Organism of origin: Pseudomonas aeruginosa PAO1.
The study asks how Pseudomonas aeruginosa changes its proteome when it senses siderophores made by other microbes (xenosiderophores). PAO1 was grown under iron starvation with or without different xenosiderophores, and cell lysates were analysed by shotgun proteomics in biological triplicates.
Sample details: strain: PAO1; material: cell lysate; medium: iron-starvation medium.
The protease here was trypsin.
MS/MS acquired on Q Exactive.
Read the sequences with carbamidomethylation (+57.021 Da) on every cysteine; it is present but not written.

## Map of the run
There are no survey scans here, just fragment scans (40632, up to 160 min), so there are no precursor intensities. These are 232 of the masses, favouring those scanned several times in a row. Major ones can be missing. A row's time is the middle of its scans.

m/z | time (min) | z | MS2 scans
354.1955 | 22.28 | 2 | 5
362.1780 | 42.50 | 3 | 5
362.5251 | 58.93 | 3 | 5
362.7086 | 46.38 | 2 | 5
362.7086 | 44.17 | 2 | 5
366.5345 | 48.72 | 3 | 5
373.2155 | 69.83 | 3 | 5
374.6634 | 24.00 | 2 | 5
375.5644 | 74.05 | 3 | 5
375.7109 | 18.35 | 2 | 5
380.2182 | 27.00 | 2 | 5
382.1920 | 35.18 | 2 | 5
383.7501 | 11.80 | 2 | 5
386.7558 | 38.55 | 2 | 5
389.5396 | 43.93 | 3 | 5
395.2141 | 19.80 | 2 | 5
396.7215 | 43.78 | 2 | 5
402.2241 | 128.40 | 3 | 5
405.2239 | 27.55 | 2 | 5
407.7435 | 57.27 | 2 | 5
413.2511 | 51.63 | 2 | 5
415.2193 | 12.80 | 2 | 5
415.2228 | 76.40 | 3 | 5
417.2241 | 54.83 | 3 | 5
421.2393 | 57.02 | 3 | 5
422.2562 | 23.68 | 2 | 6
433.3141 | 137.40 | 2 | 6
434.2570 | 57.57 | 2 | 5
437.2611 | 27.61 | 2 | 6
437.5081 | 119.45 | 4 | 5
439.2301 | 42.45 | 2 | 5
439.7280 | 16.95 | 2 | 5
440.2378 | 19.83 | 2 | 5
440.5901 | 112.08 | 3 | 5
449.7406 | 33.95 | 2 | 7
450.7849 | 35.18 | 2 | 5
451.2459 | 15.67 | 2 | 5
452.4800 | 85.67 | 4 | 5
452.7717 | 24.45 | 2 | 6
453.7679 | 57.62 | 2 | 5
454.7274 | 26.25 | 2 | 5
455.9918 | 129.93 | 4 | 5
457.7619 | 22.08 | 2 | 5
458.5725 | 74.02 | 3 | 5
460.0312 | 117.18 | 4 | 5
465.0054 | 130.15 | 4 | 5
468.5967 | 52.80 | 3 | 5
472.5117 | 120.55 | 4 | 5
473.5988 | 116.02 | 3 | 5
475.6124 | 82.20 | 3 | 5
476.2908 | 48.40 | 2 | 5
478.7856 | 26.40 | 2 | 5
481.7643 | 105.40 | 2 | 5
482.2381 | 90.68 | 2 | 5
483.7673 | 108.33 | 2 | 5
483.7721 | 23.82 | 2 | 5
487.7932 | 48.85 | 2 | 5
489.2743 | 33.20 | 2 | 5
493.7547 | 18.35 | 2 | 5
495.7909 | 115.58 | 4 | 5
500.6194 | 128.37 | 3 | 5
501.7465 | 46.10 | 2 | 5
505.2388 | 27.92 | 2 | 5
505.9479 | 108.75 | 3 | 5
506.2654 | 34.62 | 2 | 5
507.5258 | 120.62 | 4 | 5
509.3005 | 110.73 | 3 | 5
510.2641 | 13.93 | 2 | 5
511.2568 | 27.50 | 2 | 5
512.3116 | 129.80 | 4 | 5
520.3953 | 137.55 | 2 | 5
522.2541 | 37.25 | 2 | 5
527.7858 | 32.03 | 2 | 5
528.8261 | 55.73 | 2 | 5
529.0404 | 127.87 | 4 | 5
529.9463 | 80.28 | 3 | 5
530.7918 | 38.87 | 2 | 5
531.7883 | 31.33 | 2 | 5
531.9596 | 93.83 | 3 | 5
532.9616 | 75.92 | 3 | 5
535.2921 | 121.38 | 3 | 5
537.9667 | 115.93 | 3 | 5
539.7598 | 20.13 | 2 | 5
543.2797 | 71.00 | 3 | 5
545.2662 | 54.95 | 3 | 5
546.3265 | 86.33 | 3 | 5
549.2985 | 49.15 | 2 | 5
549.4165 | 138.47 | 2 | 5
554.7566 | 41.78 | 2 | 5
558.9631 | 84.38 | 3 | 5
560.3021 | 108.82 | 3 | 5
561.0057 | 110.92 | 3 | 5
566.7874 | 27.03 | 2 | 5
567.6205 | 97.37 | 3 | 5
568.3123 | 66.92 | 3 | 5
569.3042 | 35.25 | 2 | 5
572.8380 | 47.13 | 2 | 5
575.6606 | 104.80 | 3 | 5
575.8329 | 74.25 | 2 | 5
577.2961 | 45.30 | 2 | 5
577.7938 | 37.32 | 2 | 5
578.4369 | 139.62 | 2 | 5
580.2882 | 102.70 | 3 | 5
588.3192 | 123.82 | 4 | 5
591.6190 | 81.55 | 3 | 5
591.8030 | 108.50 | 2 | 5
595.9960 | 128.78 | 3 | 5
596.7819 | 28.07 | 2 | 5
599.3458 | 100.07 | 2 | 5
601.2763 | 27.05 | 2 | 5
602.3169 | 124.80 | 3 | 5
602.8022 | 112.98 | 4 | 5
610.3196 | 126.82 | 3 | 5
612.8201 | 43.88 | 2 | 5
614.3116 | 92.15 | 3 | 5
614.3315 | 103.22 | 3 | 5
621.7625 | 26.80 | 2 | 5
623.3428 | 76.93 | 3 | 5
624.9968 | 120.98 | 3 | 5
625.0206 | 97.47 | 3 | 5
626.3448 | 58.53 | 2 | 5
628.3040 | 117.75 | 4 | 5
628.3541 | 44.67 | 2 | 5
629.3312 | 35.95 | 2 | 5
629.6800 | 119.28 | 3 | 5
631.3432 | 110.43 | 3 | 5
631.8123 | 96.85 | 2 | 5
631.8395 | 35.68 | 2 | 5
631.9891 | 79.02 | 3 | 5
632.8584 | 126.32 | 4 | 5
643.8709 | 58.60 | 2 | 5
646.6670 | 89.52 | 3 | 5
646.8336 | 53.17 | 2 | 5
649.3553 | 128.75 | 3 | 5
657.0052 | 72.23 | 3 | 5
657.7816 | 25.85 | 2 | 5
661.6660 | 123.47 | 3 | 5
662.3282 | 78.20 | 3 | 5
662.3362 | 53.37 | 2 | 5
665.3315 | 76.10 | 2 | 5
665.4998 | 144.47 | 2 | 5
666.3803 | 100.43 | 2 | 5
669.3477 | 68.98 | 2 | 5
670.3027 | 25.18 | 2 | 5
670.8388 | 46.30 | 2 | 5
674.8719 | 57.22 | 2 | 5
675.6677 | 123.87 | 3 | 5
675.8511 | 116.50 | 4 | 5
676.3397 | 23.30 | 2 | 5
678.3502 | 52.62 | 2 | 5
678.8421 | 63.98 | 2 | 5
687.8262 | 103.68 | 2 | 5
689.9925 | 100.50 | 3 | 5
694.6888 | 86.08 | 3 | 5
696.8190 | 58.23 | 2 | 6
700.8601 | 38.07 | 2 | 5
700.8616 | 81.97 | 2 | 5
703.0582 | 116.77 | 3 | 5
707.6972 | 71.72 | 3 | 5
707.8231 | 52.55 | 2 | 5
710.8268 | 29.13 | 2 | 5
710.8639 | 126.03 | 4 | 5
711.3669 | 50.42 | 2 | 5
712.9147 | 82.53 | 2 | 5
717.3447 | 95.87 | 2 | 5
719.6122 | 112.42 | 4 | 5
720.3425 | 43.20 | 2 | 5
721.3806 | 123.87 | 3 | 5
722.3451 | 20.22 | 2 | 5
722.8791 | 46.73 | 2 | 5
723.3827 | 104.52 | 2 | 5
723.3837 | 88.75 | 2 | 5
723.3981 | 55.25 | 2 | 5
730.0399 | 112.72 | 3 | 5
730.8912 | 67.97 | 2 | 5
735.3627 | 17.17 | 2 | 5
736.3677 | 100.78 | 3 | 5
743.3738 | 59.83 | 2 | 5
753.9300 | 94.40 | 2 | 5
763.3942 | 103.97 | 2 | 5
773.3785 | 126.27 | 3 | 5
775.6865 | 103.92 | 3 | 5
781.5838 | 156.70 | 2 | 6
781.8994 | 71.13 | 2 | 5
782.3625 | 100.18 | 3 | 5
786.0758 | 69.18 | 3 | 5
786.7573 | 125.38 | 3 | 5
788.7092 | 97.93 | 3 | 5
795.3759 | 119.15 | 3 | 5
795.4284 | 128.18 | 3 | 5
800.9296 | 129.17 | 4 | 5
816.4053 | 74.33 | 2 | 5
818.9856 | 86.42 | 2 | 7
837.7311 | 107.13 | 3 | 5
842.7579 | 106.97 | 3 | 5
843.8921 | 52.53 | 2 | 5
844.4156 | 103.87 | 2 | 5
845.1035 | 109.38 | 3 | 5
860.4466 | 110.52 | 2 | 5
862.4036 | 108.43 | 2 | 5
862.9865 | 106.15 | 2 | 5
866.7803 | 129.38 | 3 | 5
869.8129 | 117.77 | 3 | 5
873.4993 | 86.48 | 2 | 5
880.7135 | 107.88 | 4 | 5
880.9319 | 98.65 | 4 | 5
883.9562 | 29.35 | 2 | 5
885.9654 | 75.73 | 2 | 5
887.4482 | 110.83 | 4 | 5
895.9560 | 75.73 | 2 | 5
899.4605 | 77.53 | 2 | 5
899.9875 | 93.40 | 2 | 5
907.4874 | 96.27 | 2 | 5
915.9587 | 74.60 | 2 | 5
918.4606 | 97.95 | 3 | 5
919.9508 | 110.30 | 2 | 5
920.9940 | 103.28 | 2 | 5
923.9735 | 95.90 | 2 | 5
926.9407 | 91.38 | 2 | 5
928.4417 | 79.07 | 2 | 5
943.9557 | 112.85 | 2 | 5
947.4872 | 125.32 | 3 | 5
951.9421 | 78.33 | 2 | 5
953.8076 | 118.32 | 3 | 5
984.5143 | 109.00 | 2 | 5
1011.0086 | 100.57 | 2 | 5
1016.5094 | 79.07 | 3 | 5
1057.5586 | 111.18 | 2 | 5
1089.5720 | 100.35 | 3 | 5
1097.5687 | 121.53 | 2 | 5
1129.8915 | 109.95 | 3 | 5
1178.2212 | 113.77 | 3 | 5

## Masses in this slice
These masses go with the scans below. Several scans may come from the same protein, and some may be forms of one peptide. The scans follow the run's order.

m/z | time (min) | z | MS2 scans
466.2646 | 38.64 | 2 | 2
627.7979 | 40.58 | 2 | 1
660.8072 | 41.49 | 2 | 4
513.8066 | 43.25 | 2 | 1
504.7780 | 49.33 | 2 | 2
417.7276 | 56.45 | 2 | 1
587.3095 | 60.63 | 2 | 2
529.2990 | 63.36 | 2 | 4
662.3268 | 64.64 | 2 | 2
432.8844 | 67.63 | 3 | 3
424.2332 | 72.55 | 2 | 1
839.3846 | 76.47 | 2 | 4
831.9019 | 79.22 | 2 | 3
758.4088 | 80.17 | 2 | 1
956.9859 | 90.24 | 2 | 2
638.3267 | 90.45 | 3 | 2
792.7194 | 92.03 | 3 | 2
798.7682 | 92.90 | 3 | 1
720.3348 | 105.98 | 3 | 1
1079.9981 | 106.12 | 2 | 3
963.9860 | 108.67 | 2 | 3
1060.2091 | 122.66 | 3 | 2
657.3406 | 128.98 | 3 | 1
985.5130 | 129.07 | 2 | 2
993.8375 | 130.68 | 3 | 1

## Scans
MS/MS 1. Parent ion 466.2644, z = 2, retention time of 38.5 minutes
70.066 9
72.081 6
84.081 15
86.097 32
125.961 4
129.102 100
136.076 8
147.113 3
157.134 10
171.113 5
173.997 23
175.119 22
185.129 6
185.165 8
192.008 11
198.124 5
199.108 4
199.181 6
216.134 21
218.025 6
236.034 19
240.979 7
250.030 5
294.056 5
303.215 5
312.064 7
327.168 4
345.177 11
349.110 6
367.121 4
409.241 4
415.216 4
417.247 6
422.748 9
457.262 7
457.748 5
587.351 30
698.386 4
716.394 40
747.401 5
Candidate: SKEGLIER (almost certain, 99%)
Fragment assignments: {"716.394": "y6", "86.097": "imm. L/I", "587.351": "y5", "175.119": "y1", "216.134": "b2", "84.081": "imm. K-NH3", "345.177": "b3", "422.748": "y7(2+)", "457.262": "p-H2O(2+)", "417.247": "y3", "198.124": "b2-H2O", "171.113": "int. GL", "457.748": "p-NH3(2+)", "327.168": "b3-H2O", "199.108": "b2-NH3", "698.386": "y6-H2O"}

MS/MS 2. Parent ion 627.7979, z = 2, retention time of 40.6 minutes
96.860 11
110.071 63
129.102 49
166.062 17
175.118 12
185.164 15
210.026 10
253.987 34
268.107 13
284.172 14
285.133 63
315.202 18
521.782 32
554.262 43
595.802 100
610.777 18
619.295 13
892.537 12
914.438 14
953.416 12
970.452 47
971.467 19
Candidate: FHGEEAAASAHK (highly likely, 90%)
Fragment assignments: {"285.133": "b2", "110.071": "imm. H", "129.102": "y1-H2O", "970.452": "y10", "554.262": "y11(2+)", "284.172": "y2", "619.295": "p-NH3(2+)", "953.416": "b10-H2O"}

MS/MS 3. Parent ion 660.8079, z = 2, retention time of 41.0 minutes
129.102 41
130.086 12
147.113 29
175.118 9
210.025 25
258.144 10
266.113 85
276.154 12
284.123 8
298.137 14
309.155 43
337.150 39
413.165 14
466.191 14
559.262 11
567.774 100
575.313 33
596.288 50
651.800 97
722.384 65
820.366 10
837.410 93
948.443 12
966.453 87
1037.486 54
Candidate: EGPAEDFGNKEK (almost certain, 99%)
Fragment assignments: {"567.774": "y10(2+)", "651.800": "p-H2O(2+)", "837.410": "y7", "966.453": "y8", "266.113": "b3-H2O", "722.384": "y6", "1037.486": "y9", "596.288": "y11(2+)", "129.102": "y1-H2O", "337.150": "b4-H2O", "575.313": "y5", "147.113": "y1", "413.165": "int. PAED", "466.191": "b5-H2O", "298.137": "int. PAE", "276.154": "y2", "948.443": "y8-H2O", "130.086": "y1-NH3", "559.262": "y10-NH3(2+)", "258.144": "y2-H2O", "284.123": "b3"}

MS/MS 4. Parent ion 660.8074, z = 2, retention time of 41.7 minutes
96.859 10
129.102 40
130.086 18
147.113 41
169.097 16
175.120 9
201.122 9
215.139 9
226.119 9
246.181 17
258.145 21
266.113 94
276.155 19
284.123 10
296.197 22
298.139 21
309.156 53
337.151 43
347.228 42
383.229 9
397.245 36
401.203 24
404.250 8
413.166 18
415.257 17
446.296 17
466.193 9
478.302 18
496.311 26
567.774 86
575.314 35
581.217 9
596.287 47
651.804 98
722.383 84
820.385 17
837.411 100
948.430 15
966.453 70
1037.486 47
Same precursor as scan 3. Recurring here: that scan's y2, y5, y6, y7, y8, y9, y10(2+) and y11(2+).
Candidate: EGPAEDFGNKEK (almost certain, 99%)
Fragment assignments: {"837.411": "y7", "651.804": "p-H2O(2+)", "266.113": "b3-H2O", "567.774": "y10(2+)", "722.383": "y6", "966.453": "y8", "596.287": "y11(2+)", "1037.486": "y9", "337.151": "b4-H2O", "147.113": "y1", "129.102": "y1-H2O", "575.314": "y5", "298.139": "int. PAE", "258.145": "y2-H2O", "276.155": "y2", "130.086": "y1-NH3", "413.166": "int. PAED", "820.385": "y7-NH3", "169.097": "int. PA", "284.123": "b3", "226.119": "int. GPA", "466.193": "b5-H2O", "581.217": "b6-H2O", "404.250": "y3"}

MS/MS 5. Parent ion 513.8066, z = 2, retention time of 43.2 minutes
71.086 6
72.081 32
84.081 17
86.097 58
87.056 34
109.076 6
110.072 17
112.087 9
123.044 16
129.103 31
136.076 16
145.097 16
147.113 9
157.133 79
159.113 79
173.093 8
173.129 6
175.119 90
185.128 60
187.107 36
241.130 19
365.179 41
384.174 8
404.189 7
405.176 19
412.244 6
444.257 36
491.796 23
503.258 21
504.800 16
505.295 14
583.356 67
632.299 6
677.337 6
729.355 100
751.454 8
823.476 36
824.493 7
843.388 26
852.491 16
Candidate: SVTRPPLTR (highly likely, 95%)
Fragment assignments: {"175.119": "y1", "159.113": "a2", "583.356": "y5", "86.097": "imm. L/I", "187.107": "b2", "444.257": "b4", "823.476": "y7-NH3", "72.081": "imm. V", "504.800": "p-H2O(2+)", "852.491": "b8", "505.295": "p-NH3(2+)", "112.087": "imm. R-NH3", "412.244": "y7-NH3(2+)"}
Further peaks fit a co-eluting peptide: ALNPEVNDR (2+, m/z 514.26): b2 185.128, y3 404.189, y4 503.258, y5 632.299, y6 729.355

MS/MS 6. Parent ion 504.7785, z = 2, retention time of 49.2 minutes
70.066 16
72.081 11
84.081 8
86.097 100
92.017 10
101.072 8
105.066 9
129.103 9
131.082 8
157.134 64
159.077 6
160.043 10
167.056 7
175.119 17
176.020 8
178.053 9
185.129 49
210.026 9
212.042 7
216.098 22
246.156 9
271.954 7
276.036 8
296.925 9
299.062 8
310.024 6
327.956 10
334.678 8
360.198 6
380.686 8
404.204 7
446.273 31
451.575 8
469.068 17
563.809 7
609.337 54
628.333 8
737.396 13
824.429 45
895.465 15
Candidate: LASQYTVAR (almost certain, 99%)
Fragment assignments: {"86.097": "imm. L/I", "157.134": "a2", "609.337": "y5", "185.129": "b2", "824.429": "y7", "446.273": "y4", "216.098": "int. SQ", "175.119": "y1", "895.465": "y8", "737.396": "y6", "72.081": "imm. V", "246.156": "y2", "101.072": "imm. Q", "131.082": "int. AS-CO", "404.204": "y7-NH3(2+)", "159.077": "int. AS", "360.198": "y6-H2O(2+)"}

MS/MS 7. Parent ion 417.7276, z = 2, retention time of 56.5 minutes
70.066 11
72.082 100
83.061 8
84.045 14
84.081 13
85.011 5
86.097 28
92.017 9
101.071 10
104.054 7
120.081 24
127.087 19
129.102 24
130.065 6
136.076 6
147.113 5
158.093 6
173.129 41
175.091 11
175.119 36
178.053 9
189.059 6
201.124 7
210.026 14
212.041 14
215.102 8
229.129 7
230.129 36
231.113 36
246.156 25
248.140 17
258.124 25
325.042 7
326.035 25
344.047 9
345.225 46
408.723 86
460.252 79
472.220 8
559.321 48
Candidate: QFVDVAR (almost certain, 99%)
Fragment assignments: {"72.082": "imm. V", "408.723": "p-H2O(2+)", "460.252": "y4", "559.321": "y5", "345.225": "y3", "175.119": "y1", "258.124": "b2-H2O", "246.156": "y2", "120.081": "imm. F", "248.140": "a2", "84.045": "imm. Q-NH3", "101.071": "a1", "215.102": "int. VD", "472.220": "b4-H2O", "229.129": "y2-NH3", "158.093": "y1-NH3"}

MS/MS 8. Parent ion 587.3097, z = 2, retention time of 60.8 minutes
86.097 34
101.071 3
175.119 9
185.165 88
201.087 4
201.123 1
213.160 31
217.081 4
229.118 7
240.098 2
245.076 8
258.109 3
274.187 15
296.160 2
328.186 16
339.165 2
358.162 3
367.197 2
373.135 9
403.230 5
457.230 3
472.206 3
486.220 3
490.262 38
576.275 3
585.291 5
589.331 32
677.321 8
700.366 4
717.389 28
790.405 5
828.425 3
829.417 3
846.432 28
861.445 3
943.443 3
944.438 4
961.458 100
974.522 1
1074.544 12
Candidate: VLDEQVSEVR (almost certain, 99%)
Fragment assignments: {"961.458": "y8", "185.165": "a2", "490.262": "y4", "86.097": "imm. L/I", "589.331": "y5", "213.160": "b2", "717.389": "y6", "846.432": "y7", "328.186": "b3", "274.187": "y2", "1074.544": "y9", "175.119": "y1", "373.135": "int. DEQ", "245.076": "int. DE", "229.118": "int. LD", "403.230": "y3", "585.291": "b5", "944.438": "y8-NH3", "217.081": "int. SE", "700.366": "y6-NH3", "828.425": "y7-H2O", "472.206": "int. DEQV", "457.230": "b4", "943.443": "y8-H2O", "358.162": "int. LDE", "486.220": "int. LDEQ", "258.109": "int. EQ", "101.071": "imm. Q", "240.098": "int. EQ-H2O", "201.123": "int. LD-CO"}

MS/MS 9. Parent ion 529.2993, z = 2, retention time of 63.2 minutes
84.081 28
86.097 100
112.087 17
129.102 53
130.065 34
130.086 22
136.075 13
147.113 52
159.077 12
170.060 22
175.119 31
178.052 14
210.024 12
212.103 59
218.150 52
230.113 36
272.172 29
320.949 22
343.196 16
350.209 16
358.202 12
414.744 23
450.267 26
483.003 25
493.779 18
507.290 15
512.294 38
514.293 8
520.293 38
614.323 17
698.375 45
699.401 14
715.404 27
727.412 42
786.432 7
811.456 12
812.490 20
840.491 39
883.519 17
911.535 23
Candidate: ASALWTRPR (almost certain, 99%)
Fragment assignments: {"86.097": "imm. L/I", "212.103": "b3-H2O", "698.375": "y5-NH3", "512.294": "y4-NH3", "520.293": "p-H2O(2+)", "230.113": "b3", "175.119": "y1", "272.172": "y2", "715.404": "y5", "450.267": "y7(2+)", "414.744": "y6(2+)", "493.779": "y8(2+)", "112.087": "imm. R-NH3", "343.196": "b4", "358.202": "y5(2+)", "159.077": "b2", "811.456": "y6-NH3", "786.432": "b7"}
Further peaks fit a co-eluting peptide: TIRDQLLAK (2+, m/z 529.32): y1 147.113, y2 218.150, b5 614.323, b6 727.412, b7 840.491, b8 911.535

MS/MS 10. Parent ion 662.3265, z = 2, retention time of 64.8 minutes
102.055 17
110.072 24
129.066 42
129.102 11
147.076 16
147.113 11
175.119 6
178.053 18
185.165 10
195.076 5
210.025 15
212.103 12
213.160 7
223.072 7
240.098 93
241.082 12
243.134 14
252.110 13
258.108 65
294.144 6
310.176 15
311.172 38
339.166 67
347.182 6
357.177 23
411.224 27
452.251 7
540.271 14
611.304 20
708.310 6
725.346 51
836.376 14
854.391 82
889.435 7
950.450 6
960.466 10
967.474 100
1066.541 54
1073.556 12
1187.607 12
Candidate: EQVLENAETYK (almost certain, 99%)
Fragment assignments: {"967.474": "y8", "240.098": "b2-H2O", "854.391": "y7", "339.166": "b3-H2O", "258.108": "b2", "1066.541": "y9", "725.346": "y6", "411.224": "y3", "357.177": "b3", "611.304": "y5", "102.055": "a1", "310.176": "y2", "836.376": "y7-H2O", "540.271": "y4", "243.134": "int. LE", "241.082": "b2-NH3", "147.113": "y1", "129.102": "y1-H2O", "185.165": "int. VL-CO", "213.160": "int. VL", "452.251": "b4-H2O", "950.450": "y8-NH3"}

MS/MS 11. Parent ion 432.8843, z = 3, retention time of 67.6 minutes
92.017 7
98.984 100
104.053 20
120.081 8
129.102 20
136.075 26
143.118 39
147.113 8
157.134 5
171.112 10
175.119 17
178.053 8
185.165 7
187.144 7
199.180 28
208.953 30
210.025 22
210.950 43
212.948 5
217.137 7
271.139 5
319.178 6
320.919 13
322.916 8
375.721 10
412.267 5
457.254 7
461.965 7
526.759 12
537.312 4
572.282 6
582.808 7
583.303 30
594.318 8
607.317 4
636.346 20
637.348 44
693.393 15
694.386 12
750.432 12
Candidate: MLERDDFSKR (highly likely, 85%) or something unlisted (less likely, 15%)
Fragment assignments: {"583.303": "y9(2+)", "104.053": "imm. M", "175.119": "y1", "526.759": "y8(2+)", "120.081": "imm. F", "217.137": "a2", "537.312": "y4"}

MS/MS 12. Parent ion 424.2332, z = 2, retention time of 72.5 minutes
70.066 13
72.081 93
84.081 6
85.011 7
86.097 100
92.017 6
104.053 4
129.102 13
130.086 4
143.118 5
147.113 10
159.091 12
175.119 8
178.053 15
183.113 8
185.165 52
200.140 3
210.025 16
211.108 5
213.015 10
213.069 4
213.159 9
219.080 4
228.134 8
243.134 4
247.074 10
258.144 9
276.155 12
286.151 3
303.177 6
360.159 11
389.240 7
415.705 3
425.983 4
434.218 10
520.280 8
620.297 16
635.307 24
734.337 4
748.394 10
Candidate: VLDMLEK (almost certain, 99%)
Fragment assignments: {"86.097": "imm. L/I", "72.081": "imm. V", "185.165": "a2", "635.307": "y5", "129.102": "y1-H2O", "276.155": "y2", "360.159": "int. LDM", "247.074": "int. DM", "147.113": "y1", "748.394": "y6", "213.159": "b2", "258.144": "y2-H2O", "520.280": "y4", "389.240": "y3", "84.081": "imm. K-NH3", "104.053": "imm. M", "219.080": "int. DM-CO", "130.086": "y1-NH3", "243.134": "int. LE"}

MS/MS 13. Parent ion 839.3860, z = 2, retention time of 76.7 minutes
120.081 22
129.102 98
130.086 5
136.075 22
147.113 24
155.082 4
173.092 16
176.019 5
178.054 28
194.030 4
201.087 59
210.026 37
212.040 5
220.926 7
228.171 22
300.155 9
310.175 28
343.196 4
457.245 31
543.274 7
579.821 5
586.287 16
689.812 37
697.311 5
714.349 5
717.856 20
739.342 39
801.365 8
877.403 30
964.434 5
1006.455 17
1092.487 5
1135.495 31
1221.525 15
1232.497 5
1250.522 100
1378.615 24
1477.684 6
Candidate: AEVKDEEYQEFYK (almost certain, 99%)
Fragment assignments: {"1250.522": "y9", "129.102": "y1-H2O", "201.087": "b2", "739.342": "y11(2+)", "689.812": "y10(2+)", "1135.495": "y8", "457.245": "y3", "877.403": "y6", "310.175": "y2", "147.113": "y1", "1378.615": "y10", "228.171": "int. VK", "120.081": "imm. F", "136.075": "imm. Y", "1006.455": "y7", "173.092": "a2", "586.287": "y4", "1221.525": "b10", "300.155": "b3", "801.365": "b7", "543.274": "b5", "1477.684": "y11", "130.086": "y1-NH3", "697.311": "y5-NH3", "964.434": "b8", "1092.487": "b9", "1232.497": "y9-H2O", "714.349": "y5", "343.196": "int. VKD"}

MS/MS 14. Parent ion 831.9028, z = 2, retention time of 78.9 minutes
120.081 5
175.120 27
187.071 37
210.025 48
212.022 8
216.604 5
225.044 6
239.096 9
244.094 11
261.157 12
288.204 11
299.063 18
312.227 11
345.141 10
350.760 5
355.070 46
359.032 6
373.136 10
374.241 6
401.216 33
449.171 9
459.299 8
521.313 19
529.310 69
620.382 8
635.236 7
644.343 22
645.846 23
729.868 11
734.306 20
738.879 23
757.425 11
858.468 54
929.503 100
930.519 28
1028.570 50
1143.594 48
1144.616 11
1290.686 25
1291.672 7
Candidate: GEGEFDVATIDKPER (almost certain, 99%)
Fragment assignments: {"929.503": "y8", "529.310": "y4", "858.468": "y7", "1028.570": "y9", "1143.594": "y10", "187.071": "b2", "401.216": "y3", "175.120": "y1", "1290.686": "y11", "645.846": "y11(2+)", "738.879": "y13(2+)", "644.343": "y5", "734.306": "b7", "244.094": "b3", "757.425": "y6", "729.868": "y13-H2O(2+)", "373.136": "b4", "345.141": "a4", "449.171": "int. GEFD", "635.236": "b6", "120.081": "imm. F"}

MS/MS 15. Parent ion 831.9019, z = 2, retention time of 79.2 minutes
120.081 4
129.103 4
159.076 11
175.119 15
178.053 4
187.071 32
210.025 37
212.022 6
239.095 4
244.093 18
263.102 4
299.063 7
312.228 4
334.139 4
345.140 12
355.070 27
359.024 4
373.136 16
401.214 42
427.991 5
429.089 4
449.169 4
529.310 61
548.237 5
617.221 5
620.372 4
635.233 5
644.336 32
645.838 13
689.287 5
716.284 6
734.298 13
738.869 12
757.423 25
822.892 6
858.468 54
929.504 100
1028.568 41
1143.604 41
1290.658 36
The same precursor as scan 14 and at about the same time. The peaks in common include scan 14's y6, y7, y8, y9, y10, y11, y11(2+) and y13(2+).
Candidate: GEGEFDVATIDKPER (almost certain, 99%)
Fragment assignments: {"929.504": "y8", "529.310": "y4", "858.468": "y7", "401.214": "y3", "1028.568": "y9", "1143.604": "y10", "1290.658": "y11", "644.336": "y5", "187.071": "b2", "757.423": "y6", "244.093": "b3", "373.136": "b4", "175.119": "y1", "645.838": "y11(2+)", "734.298": "b7", "345.140": "a4", "738.869": "y13(2+)", "159.076": "a2", "716.284": "b7-H2O", "822.892": "p-H2O(2+)", "635.233": "b6", "617.221": "b6-H2O", "334.139": "int. GEF", "449.169": "int. GEFD", "120.081": "imm. F", "263.102": "int. FD"}

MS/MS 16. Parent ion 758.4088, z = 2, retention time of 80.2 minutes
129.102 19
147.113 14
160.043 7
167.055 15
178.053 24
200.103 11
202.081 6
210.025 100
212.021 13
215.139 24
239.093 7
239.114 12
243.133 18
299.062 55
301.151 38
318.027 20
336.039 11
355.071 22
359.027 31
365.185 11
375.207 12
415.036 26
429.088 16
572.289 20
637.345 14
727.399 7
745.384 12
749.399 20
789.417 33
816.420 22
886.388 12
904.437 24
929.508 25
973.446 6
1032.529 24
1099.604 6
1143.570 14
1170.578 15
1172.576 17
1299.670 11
Candidate: EILQKDPVIDSMK (almost certain, 99%)
Fragment assignments: {"789.417": "y7", "215.139": "a2", "904.437": "y8", "1032.529": "y9", "749.399": "p-H2O(2+)", "572.289": "y10-NH3(2+)", "129.102": "y1-H2O", "243.133": "b2", "637.345": "y11(2+)", "147.113": "y1", "1143.570": "y10-NH3", "365.185": "y3", "727.399": "b6"}

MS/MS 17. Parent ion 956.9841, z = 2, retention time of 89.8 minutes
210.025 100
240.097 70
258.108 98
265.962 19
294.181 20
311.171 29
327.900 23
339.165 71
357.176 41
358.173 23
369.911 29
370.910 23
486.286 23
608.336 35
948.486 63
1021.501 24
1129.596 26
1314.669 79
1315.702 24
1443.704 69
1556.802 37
Relative to scan 10, this peptide measures about 589.32 Da heavier. Shared peaks include that scan's b2 and b3. Moved by the same mass: that scan's y4 to 1129.596 (y9 here), y6 to 1314.669 (y11 here), y7 to 1443.704 (y12 here), y8 to 1556.802 (y13 here).
Candidate: EQVLENAETYKSQVFK (highly likely, 90%)
Fragment assignments: {"258.108": "b2", "1314.669": "y11", "339.165": "b3-H2O", "240.097": "b2-H2O", "1443.704": "y12", "948.486": "p-NH3(2+)", "357.176": "b3", "1556.802": "y13", "608.336": "y5", "1129.596": "y9", "294.181": "y2"}

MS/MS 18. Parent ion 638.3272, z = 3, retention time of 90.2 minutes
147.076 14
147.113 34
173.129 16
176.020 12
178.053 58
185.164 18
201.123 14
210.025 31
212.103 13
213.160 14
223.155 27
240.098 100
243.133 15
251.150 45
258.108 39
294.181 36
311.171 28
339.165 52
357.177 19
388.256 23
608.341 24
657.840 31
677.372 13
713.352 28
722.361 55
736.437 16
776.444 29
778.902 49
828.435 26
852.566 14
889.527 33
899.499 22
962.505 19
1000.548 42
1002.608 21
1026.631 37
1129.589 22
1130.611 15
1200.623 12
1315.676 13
The same neutral mass as scan 17, in a different charge state and at about the same time. The peaks in common include scan 17's b2, b3, y2, y5 and y9.
Candidate: EQVLENAETYKSQVFK (almost certain, 99%)
Fragment assignments: {"240.098": "b2-H2O", "722.361": "y12(2+)", "339.165": "b3-H2O", "778.902": "y13(2+)", "1000.548": "y8", "258.108": "b2", "294.181": "y2", "147.113": "y1", "657.840": "y11(2+)", "713.352": "b6", "828.435": "y14(2+)", "608.341": "y5", "899.499": "y7", "1129.589": "y9", "357.177": "b3", "185.164": "int. VL-CO", "736.437": "y6", "243.133": "int. LE", "213.160": "int. VL", "1200.623": "y10"}
Further peaks fit a co-eluting peptide: HLQANLVILQK (2+, m/z 638.89): b2 251.150, y3 388.256, b6 677.372, b7 776.444, b8 889.527, b9 1002.608, y9 1026.631

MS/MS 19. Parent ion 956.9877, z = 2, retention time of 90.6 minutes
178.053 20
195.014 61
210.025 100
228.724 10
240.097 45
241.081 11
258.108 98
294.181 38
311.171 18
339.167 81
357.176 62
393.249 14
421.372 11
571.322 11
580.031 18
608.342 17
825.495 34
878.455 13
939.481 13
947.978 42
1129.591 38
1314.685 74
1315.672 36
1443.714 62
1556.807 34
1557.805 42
The same neutral mass as scan 18, at another charge and at about the same time. Recurring here: that scan's b2, b3, y2, y5 and y9.
Candidate: EQVLENAETYKSQVFK (almost certain, 99%)
Fragment assignments: {"258.108": "b2", "339.167": "b3-H2O", "1314.685": "y11", "357.176": "b3", "1443.714": "y12", "240.097": "b2-H2O", "947.978": "p-H2O(2+)", "1557.805": "y13 M+1", "294.181": "y2", "1129.591": "y9", "1556.807": "y13", "608.342": "y5", "393.249": "y3", "241.081": "b2-NH3"}

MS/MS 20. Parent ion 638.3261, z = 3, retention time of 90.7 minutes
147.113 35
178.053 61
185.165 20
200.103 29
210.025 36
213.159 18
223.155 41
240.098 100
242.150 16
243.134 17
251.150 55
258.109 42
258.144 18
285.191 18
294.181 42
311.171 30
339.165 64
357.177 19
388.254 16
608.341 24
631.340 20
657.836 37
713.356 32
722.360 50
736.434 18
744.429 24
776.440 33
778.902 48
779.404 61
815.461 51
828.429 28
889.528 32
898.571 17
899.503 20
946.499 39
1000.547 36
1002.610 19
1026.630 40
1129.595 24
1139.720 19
Same neutral mass as scan 17, in a different charge state. Shared peaks include scan 17's b2, b3, y2, y5 and y9.
Candidate: EQVLENAETYKSQVFK (almost certain, 99%)
Fragment assignments: {"240.098": "b2-H2O", "339.165": "b3-H2O", "779.404": "y13(2+) M+1", "722.360": "y12(2+)", "778.902": "y13(2+)", "258.109": "b2", "294.181": "y2", "657.836": "y11(2+)", "1000.547": "y8", "147.113": "y1", "828.429": "y14(2+)", "1129.595": "y9", "608.341": "y5", "899.503": "y7", "185.165": "int. VL-CO", "357.177": "b3", "213.159": "int. VL", "736.434": "y6", "243.134": "int. LE"}
Further peaks fit a co-eluting peptide: HLQANLVILQK (2+, m/z 638.89): b2 251.150, y3 388.254, b7 776.440, b8 889.528, y8 898.571, b9 1002.610, y9 1026.630, y10 1139.720

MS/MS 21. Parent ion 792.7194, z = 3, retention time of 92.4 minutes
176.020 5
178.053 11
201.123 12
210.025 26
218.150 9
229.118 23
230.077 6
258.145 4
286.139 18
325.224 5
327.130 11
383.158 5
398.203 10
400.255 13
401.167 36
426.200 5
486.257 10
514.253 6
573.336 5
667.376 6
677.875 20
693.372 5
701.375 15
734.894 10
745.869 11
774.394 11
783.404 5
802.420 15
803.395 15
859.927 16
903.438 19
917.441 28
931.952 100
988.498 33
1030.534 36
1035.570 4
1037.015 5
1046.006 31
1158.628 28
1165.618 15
Candidate: GDLDLGSLDSEEDKKAQEEVAK (highly likely, 90%)
Fragment assignments: {"931.952": "y17(2+)", "401.167": "b4", "988.498": "y18(2+)", "1046.006": "y19(2+)", "229.118": "int. DL", "903.438": "y16(2+)", "286.139": "b3", "859.927": "y15(2+)", "803.395": "y14(2+)", "201.123": "y2-NH3", "745.869": "y13(2+)", "774.394": "y7", "486.257": "a5", "218.150": "y2", "514.253": "b5", "383.158": "b4-H2O", "1037.015": "y19-H2O(2+)", "258.145": "a3"}

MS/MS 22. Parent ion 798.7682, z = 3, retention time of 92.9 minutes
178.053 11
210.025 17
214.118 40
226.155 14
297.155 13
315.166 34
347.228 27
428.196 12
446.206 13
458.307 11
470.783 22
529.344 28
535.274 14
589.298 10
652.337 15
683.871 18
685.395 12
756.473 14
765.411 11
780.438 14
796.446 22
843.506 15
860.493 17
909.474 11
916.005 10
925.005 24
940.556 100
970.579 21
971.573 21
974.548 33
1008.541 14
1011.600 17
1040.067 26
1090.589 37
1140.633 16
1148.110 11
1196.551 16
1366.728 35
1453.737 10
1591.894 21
Candidate: not identified

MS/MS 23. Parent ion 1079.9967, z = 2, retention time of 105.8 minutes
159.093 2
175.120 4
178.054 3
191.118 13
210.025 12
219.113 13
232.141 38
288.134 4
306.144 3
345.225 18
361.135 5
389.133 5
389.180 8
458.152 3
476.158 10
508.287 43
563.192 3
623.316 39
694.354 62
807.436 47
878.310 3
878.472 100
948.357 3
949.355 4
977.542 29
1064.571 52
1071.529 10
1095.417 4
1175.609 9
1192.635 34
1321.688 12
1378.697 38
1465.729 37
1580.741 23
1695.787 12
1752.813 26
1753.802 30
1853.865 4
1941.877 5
Candidate: FASTGDDSGEQSVALADYIGR (almost certain, 99%)
Fragment assignments: {"878.472": "y8", "694.354": "y6", "1064.571": "y10", "807.436": "y7", "508.287": "y4", "623.316": "y5", "1378.697": "y13", "232.141": "y2", "1465.729": "y14", "1192.635": "y11", "1753.802": "y17 M+1", "977.542": "y9", "1752.813": "y17", "1580.741": "y15", "345.225": "y3", "219.113": "b2", "191.118": "a2", "1695.787": "y16", "1321.688": "y12", "1175.609": "y11-NH3", "389.180": "b4-H2O", "361.135": "int. STGD", "389.133": "int. TGDD", "288.134": "b3-H2O", "1853.865": "y18", "1095.417": "b11", "949.355": "b10-H2O", "175.120": "y1", "306.144": "b3"}

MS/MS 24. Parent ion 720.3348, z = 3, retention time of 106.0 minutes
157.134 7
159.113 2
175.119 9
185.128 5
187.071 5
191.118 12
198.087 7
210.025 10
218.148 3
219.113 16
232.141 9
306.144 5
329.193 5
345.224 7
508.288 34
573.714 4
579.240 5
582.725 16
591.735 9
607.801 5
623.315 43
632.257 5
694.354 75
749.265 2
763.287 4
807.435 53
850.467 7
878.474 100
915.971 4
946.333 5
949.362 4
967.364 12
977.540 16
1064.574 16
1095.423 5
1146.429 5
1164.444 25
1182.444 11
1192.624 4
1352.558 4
The same neutral mass as scan 23, in a different charge state and at about the same time. The peaks in common include scan 23's y4, y5, y6, y7, y8, y9, y10 and y11.
Candidate: FASTGDDSGEQSVALADYIGR (almost certain, 99%)
Fragment assignments: {"878.474": "y8", "694.354": "y6", "807.435": "y7", "623.315": "y5", "508.288": "y4", "1164.444": "b12-H2O", "1064.574": "y10", "219.113": "b2", "977.540": "y9", "191.118": "a2", "967.364": "b10", "1182.444": "b12", "232.141": "y2", "175.119": "y1", "157.134": "int. AL-CO", "345.224": "y3", "306.144": "b3", "579.240": "b6", "187.071": "int. GE", "185.128": "int. AL", "1095.423": "b11", "763.287": "b8-H2O", "949.362": "b10-H2O", "1192.624": "y11", "1352.558": "b14"}

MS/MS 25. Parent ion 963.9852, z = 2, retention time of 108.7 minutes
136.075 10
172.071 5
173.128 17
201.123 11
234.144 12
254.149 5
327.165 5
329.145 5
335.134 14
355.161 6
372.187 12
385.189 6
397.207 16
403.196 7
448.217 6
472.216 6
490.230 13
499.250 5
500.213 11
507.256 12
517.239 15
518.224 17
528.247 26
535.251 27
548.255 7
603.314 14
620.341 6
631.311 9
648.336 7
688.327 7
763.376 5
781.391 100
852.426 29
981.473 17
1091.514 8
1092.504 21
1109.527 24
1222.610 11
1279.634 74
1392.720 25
Candidate: SLGNYIGIQEAPGVMYSK (almost certain, 99%)
Fragment assignments: {"781.391": "y7", "1279.634": "y12", "852.426": "y8", "535.251": "b5", "528.247": "y4", "1392.720": "y13", "1109.527": "y10", "1092.504": "y10-NH3", "981.473": "y9", "173.128": "a2", "518.224": "b5-NH3", "397.207": "y3", "517.239": "b5-H2O", "335.134": "int. GNY", "372.187": "b4", "234.144": "y2", "507.256": "a5", "201.123": "b2", "1222.610": "y11", "136.075": "imm. Y", "631.311": "b6-NH3", "1091.514": "y10-H2O", "648.336": "b6", "548.255": "int. PGVMY", "688.327": "b7-NH3", "620.341": "a6", "355.161": "b4-NH3", "385.189": "int. PGVM", "448.217": "int. LGNY", "763.376": "y7-H2O", "172.071": "int. GN", "329.145": "int. QEA", "254.149": "int. PGV"}

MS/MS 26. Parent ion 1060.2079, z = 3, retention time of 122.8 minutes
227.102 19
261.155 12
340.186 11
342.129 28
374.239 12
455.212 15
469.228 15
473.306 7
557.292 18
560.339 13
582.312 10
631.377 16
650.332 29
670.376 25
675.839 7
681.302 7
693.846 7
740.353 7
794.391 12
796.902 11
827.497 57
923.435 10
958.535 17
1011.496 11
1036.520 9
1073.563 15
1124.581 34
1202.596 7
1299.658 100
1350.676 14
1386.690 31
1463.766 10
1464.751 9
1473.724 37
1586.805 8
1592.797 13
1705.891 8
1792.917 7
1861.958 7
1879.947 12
Candidate: LKEGELPEDLPEIELSSPEDMPVASVLNK (almost certain, 99%)
Fragment assignments: {"1299.658": "y12", "827.497": "y8", "1473.724": "y14", "1124.581": "b10", "1386.690": "y13", "650.332": "y12(2+)", "342.129": "int. PED", "670.376": "b6", "227.102": "int. PE", "557.292": "b5", "958.535": "y9", "631.377": "y6", "469.228": "int. ELPE", "455.212": "int. LPED", "1073.563": "y10", "1350.676": "b12", "1592.797": "b14", "560.339": "y5", "1879.947": "b17", "374.239": "y3", "261.155": "y2", "1011.496": "b9", "340.186": "int. ELP", "796.902": "b14(2+)", "1463.766": "b13", "582.312": "int. PEIEL", "1705.891": "b15", "1586.805": "y15", "1792.917": "b16", "1202.596": "y11", "473.306": "y4", "675.839": "b12(2+)", "693.846": "y13(2+)"}

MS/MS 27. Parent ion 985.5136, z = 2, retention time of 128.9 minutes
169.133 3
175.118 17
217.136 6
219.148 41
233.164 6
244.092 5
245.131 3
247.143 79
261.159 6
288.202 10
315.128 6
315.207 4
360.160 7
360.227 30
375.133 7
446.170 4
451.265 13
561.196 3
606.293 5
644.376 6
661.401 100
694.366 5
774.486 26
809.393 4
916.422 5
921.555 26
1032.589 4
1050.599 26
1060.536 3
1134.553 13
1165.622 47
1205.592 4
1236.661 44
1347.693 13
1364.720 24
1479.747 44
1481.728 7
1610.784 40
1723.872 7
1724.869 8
Candidate: VFIMDQADEFLPLYLR (almost certain, 99%)
Fragment assignments: {"661.401": "y5", "247.143": "b2", "1165.622": "y9", "1236.661": "y10", "1479.747": "y12", "219.148": "a2", "1610.784": "y13", "360.227": "b3", "921.555": "y7", "1050.599": "y8", "774.486": "y6", "1364.720": "y11", "175.118": "y1", "1347.693": "y11-NH3", "451.265": "y3", "288.202": "y2", "1724.869": "y14 M+1", "360.160": "int. IMD", "1723.872": "y14", "375.133": "int. MDQ", "644.376": "y5-NH3", "261.159": "int. FI", "315.128": "int. DQA", "217.136": "int. IM-CO", "233.164": "int. FI-CO", "244.092": "int. DQ", "606.293": "b5", "446.170": "int. MDQA", "1032.589": "y8-H2O", "245.131": "int. IM"}

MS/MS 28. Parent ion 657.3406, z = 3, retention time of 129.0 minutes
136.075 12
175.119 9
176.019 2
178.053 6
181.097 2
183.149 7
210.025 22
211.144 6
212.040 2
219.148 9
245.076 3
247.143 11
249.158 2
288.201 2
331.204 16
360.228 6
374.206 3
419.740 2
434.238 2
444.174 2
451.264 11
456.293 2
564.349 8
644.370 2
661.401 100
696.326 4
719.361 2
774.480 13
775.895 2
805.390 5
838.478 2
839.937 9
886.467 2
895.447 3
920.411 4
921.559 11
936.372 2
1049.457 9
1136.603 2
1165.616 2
Same neutral mass as scan 27, at another charge and at about the same time. Recurring here: scan 27's b3, y1, y2, y3, y5, y6, y7 and y9.
Candidate: VFIMDQADEFLPLYLR (almost certain, 99%)
Fragment assignments: {"661.401": "y5", "331.204": "y5(2+)", "774.480": "y6", "136.075": "imm. Y", "247.143": "b2", "921.559": "y7", "451.264": "y3", "175.119": "y1", "1049.457": "b9", "219.148": "a2", "564.349": "y4", "183.149": "int. LP-CO", "360.228": "b3", "211.144": "int. LP", "805.390": "b7", "920.411": "b8", "374.206": "int. PLY", "245.076": "int. DE", "644.370": "y5-NH3", "1165.616": "y9", "288.201": "y2", "444.174": "int. QADE", "434.238": "y3-NH3"}

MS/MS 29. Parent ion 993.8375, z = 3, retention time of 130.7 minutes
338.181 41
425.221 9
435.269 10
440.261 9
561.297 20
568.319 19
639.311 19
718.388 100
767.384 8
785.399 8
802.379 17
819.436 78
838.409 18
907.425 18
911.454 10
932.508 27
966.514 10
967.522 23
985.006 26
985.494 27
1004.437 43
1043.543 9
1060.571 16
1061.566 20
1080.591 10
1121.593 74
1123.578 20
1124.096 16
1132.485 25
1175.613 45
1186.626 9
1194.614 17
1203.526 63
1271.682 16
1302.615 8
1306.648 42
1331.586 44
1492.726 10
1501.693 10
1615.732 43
Candidate: ILDPAKTEVAFNSTWMDQLTPADFIR (highly likely, 90%)
Fragment assignments: {"718.388": "y6", "819.436": "y7", "1175.613": "y10", "1306.648": "y11", "932.508": "y8", "1061.566": "y9 M+1", "1060.571": "y9", "1492.726": "y12", "435.269": "y3", "1043.543": "y9-NH3"}
Further peaks fit a co-eluting peptide: GPQQVAAVFGVLAAGACYVPLDIDQPPAR (3+, m/z 994.18): y4 440.261, y5 568.319, y8 911.454, y10 1121.593

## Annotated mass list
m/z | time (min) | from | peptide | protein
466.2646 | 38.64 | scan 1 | SKEGLIER | htpG
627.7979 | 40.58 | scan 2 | FHGEEAAASAHK | tyrS2
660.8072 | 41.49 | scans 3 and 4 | EGPAEDFGNKEK | htpG
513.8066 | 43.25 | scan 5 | SVTRPPLTR | tyrS2
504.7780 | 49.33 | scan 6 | LASQYTVAR | tyrS2
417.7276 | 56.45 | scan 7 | QFVDVAR | htpG
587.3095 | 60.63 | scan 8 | VLDEQVSEVR | htpG
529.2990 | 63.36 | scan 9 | ASALWTRPR | htpG
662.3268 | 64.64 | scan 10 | EQVLENAETYK | tyrS2
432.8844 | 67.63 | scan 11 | MLERDDFSKR | tyrS2
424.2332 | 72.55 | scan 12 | VLDMLEK | htpG
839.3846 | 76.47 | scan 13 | AEVKDEEYQEFYK | htpG
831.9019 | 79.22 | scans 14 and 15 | GEGEFDVATIDKPER | htpG
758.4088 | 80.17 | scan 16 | EILQKDPVIDSMK | htpG
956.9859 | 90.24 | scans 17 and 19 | EQVLENAETYKSQVFK | tyrS2
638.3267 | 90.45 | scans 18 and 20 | EQVLENAETYKSQVFK | tyrS2
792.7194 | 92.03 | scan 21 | GDLDLGSLDSEEDKKAQEEVAK | htpG
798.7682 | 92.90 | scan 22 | unassigned | -
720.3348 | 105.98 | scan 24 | FASTGDDSGEQSVALADYIGR | htpG
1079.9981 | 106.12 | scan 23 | FASTGDDSGEQSVALADYIGR | htpG
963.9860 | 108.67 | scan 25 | SLGNYIGIQEAPGVMYSK | tyrS2
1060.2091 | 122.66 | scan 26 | LKEGELPEDLPEIELSSPEDMPVASVLNK | tyrS2
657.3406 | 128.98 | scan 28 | VFIMDQADEFLPLYLR | htpG
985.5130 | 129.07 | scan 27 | VFIMDQADEFLPLYLR | htpG
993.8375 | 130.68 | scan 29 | ILDPAKTEVAFNSTWMDQLTPADFIR | tyrS2

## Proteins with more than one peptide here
- Scans 1, 3, 4, 7, 8, 9, 12, 13, 14, 15, 16, 21, 23, 24, 27 and 28: 12 peptides of Chaperone protein HtpG (htpG, Q9I3C5). These scans cover residues 161-175, 236-257, 310-325, 343-355, 362-368, 390-401, 408-428, 485-521 and 525-534 of its 634 residues.
- Scans 2, 5, 6, 10, 11, 17, 18, 19, 20, 25, 26 and 29: 9 peptides of Tyrosine--tRNA ligase 2 (tyrS2, Q9I5Q3). These scans cover residues 86-155, 230-247, 299-310 and 316-344 of its 399 residues.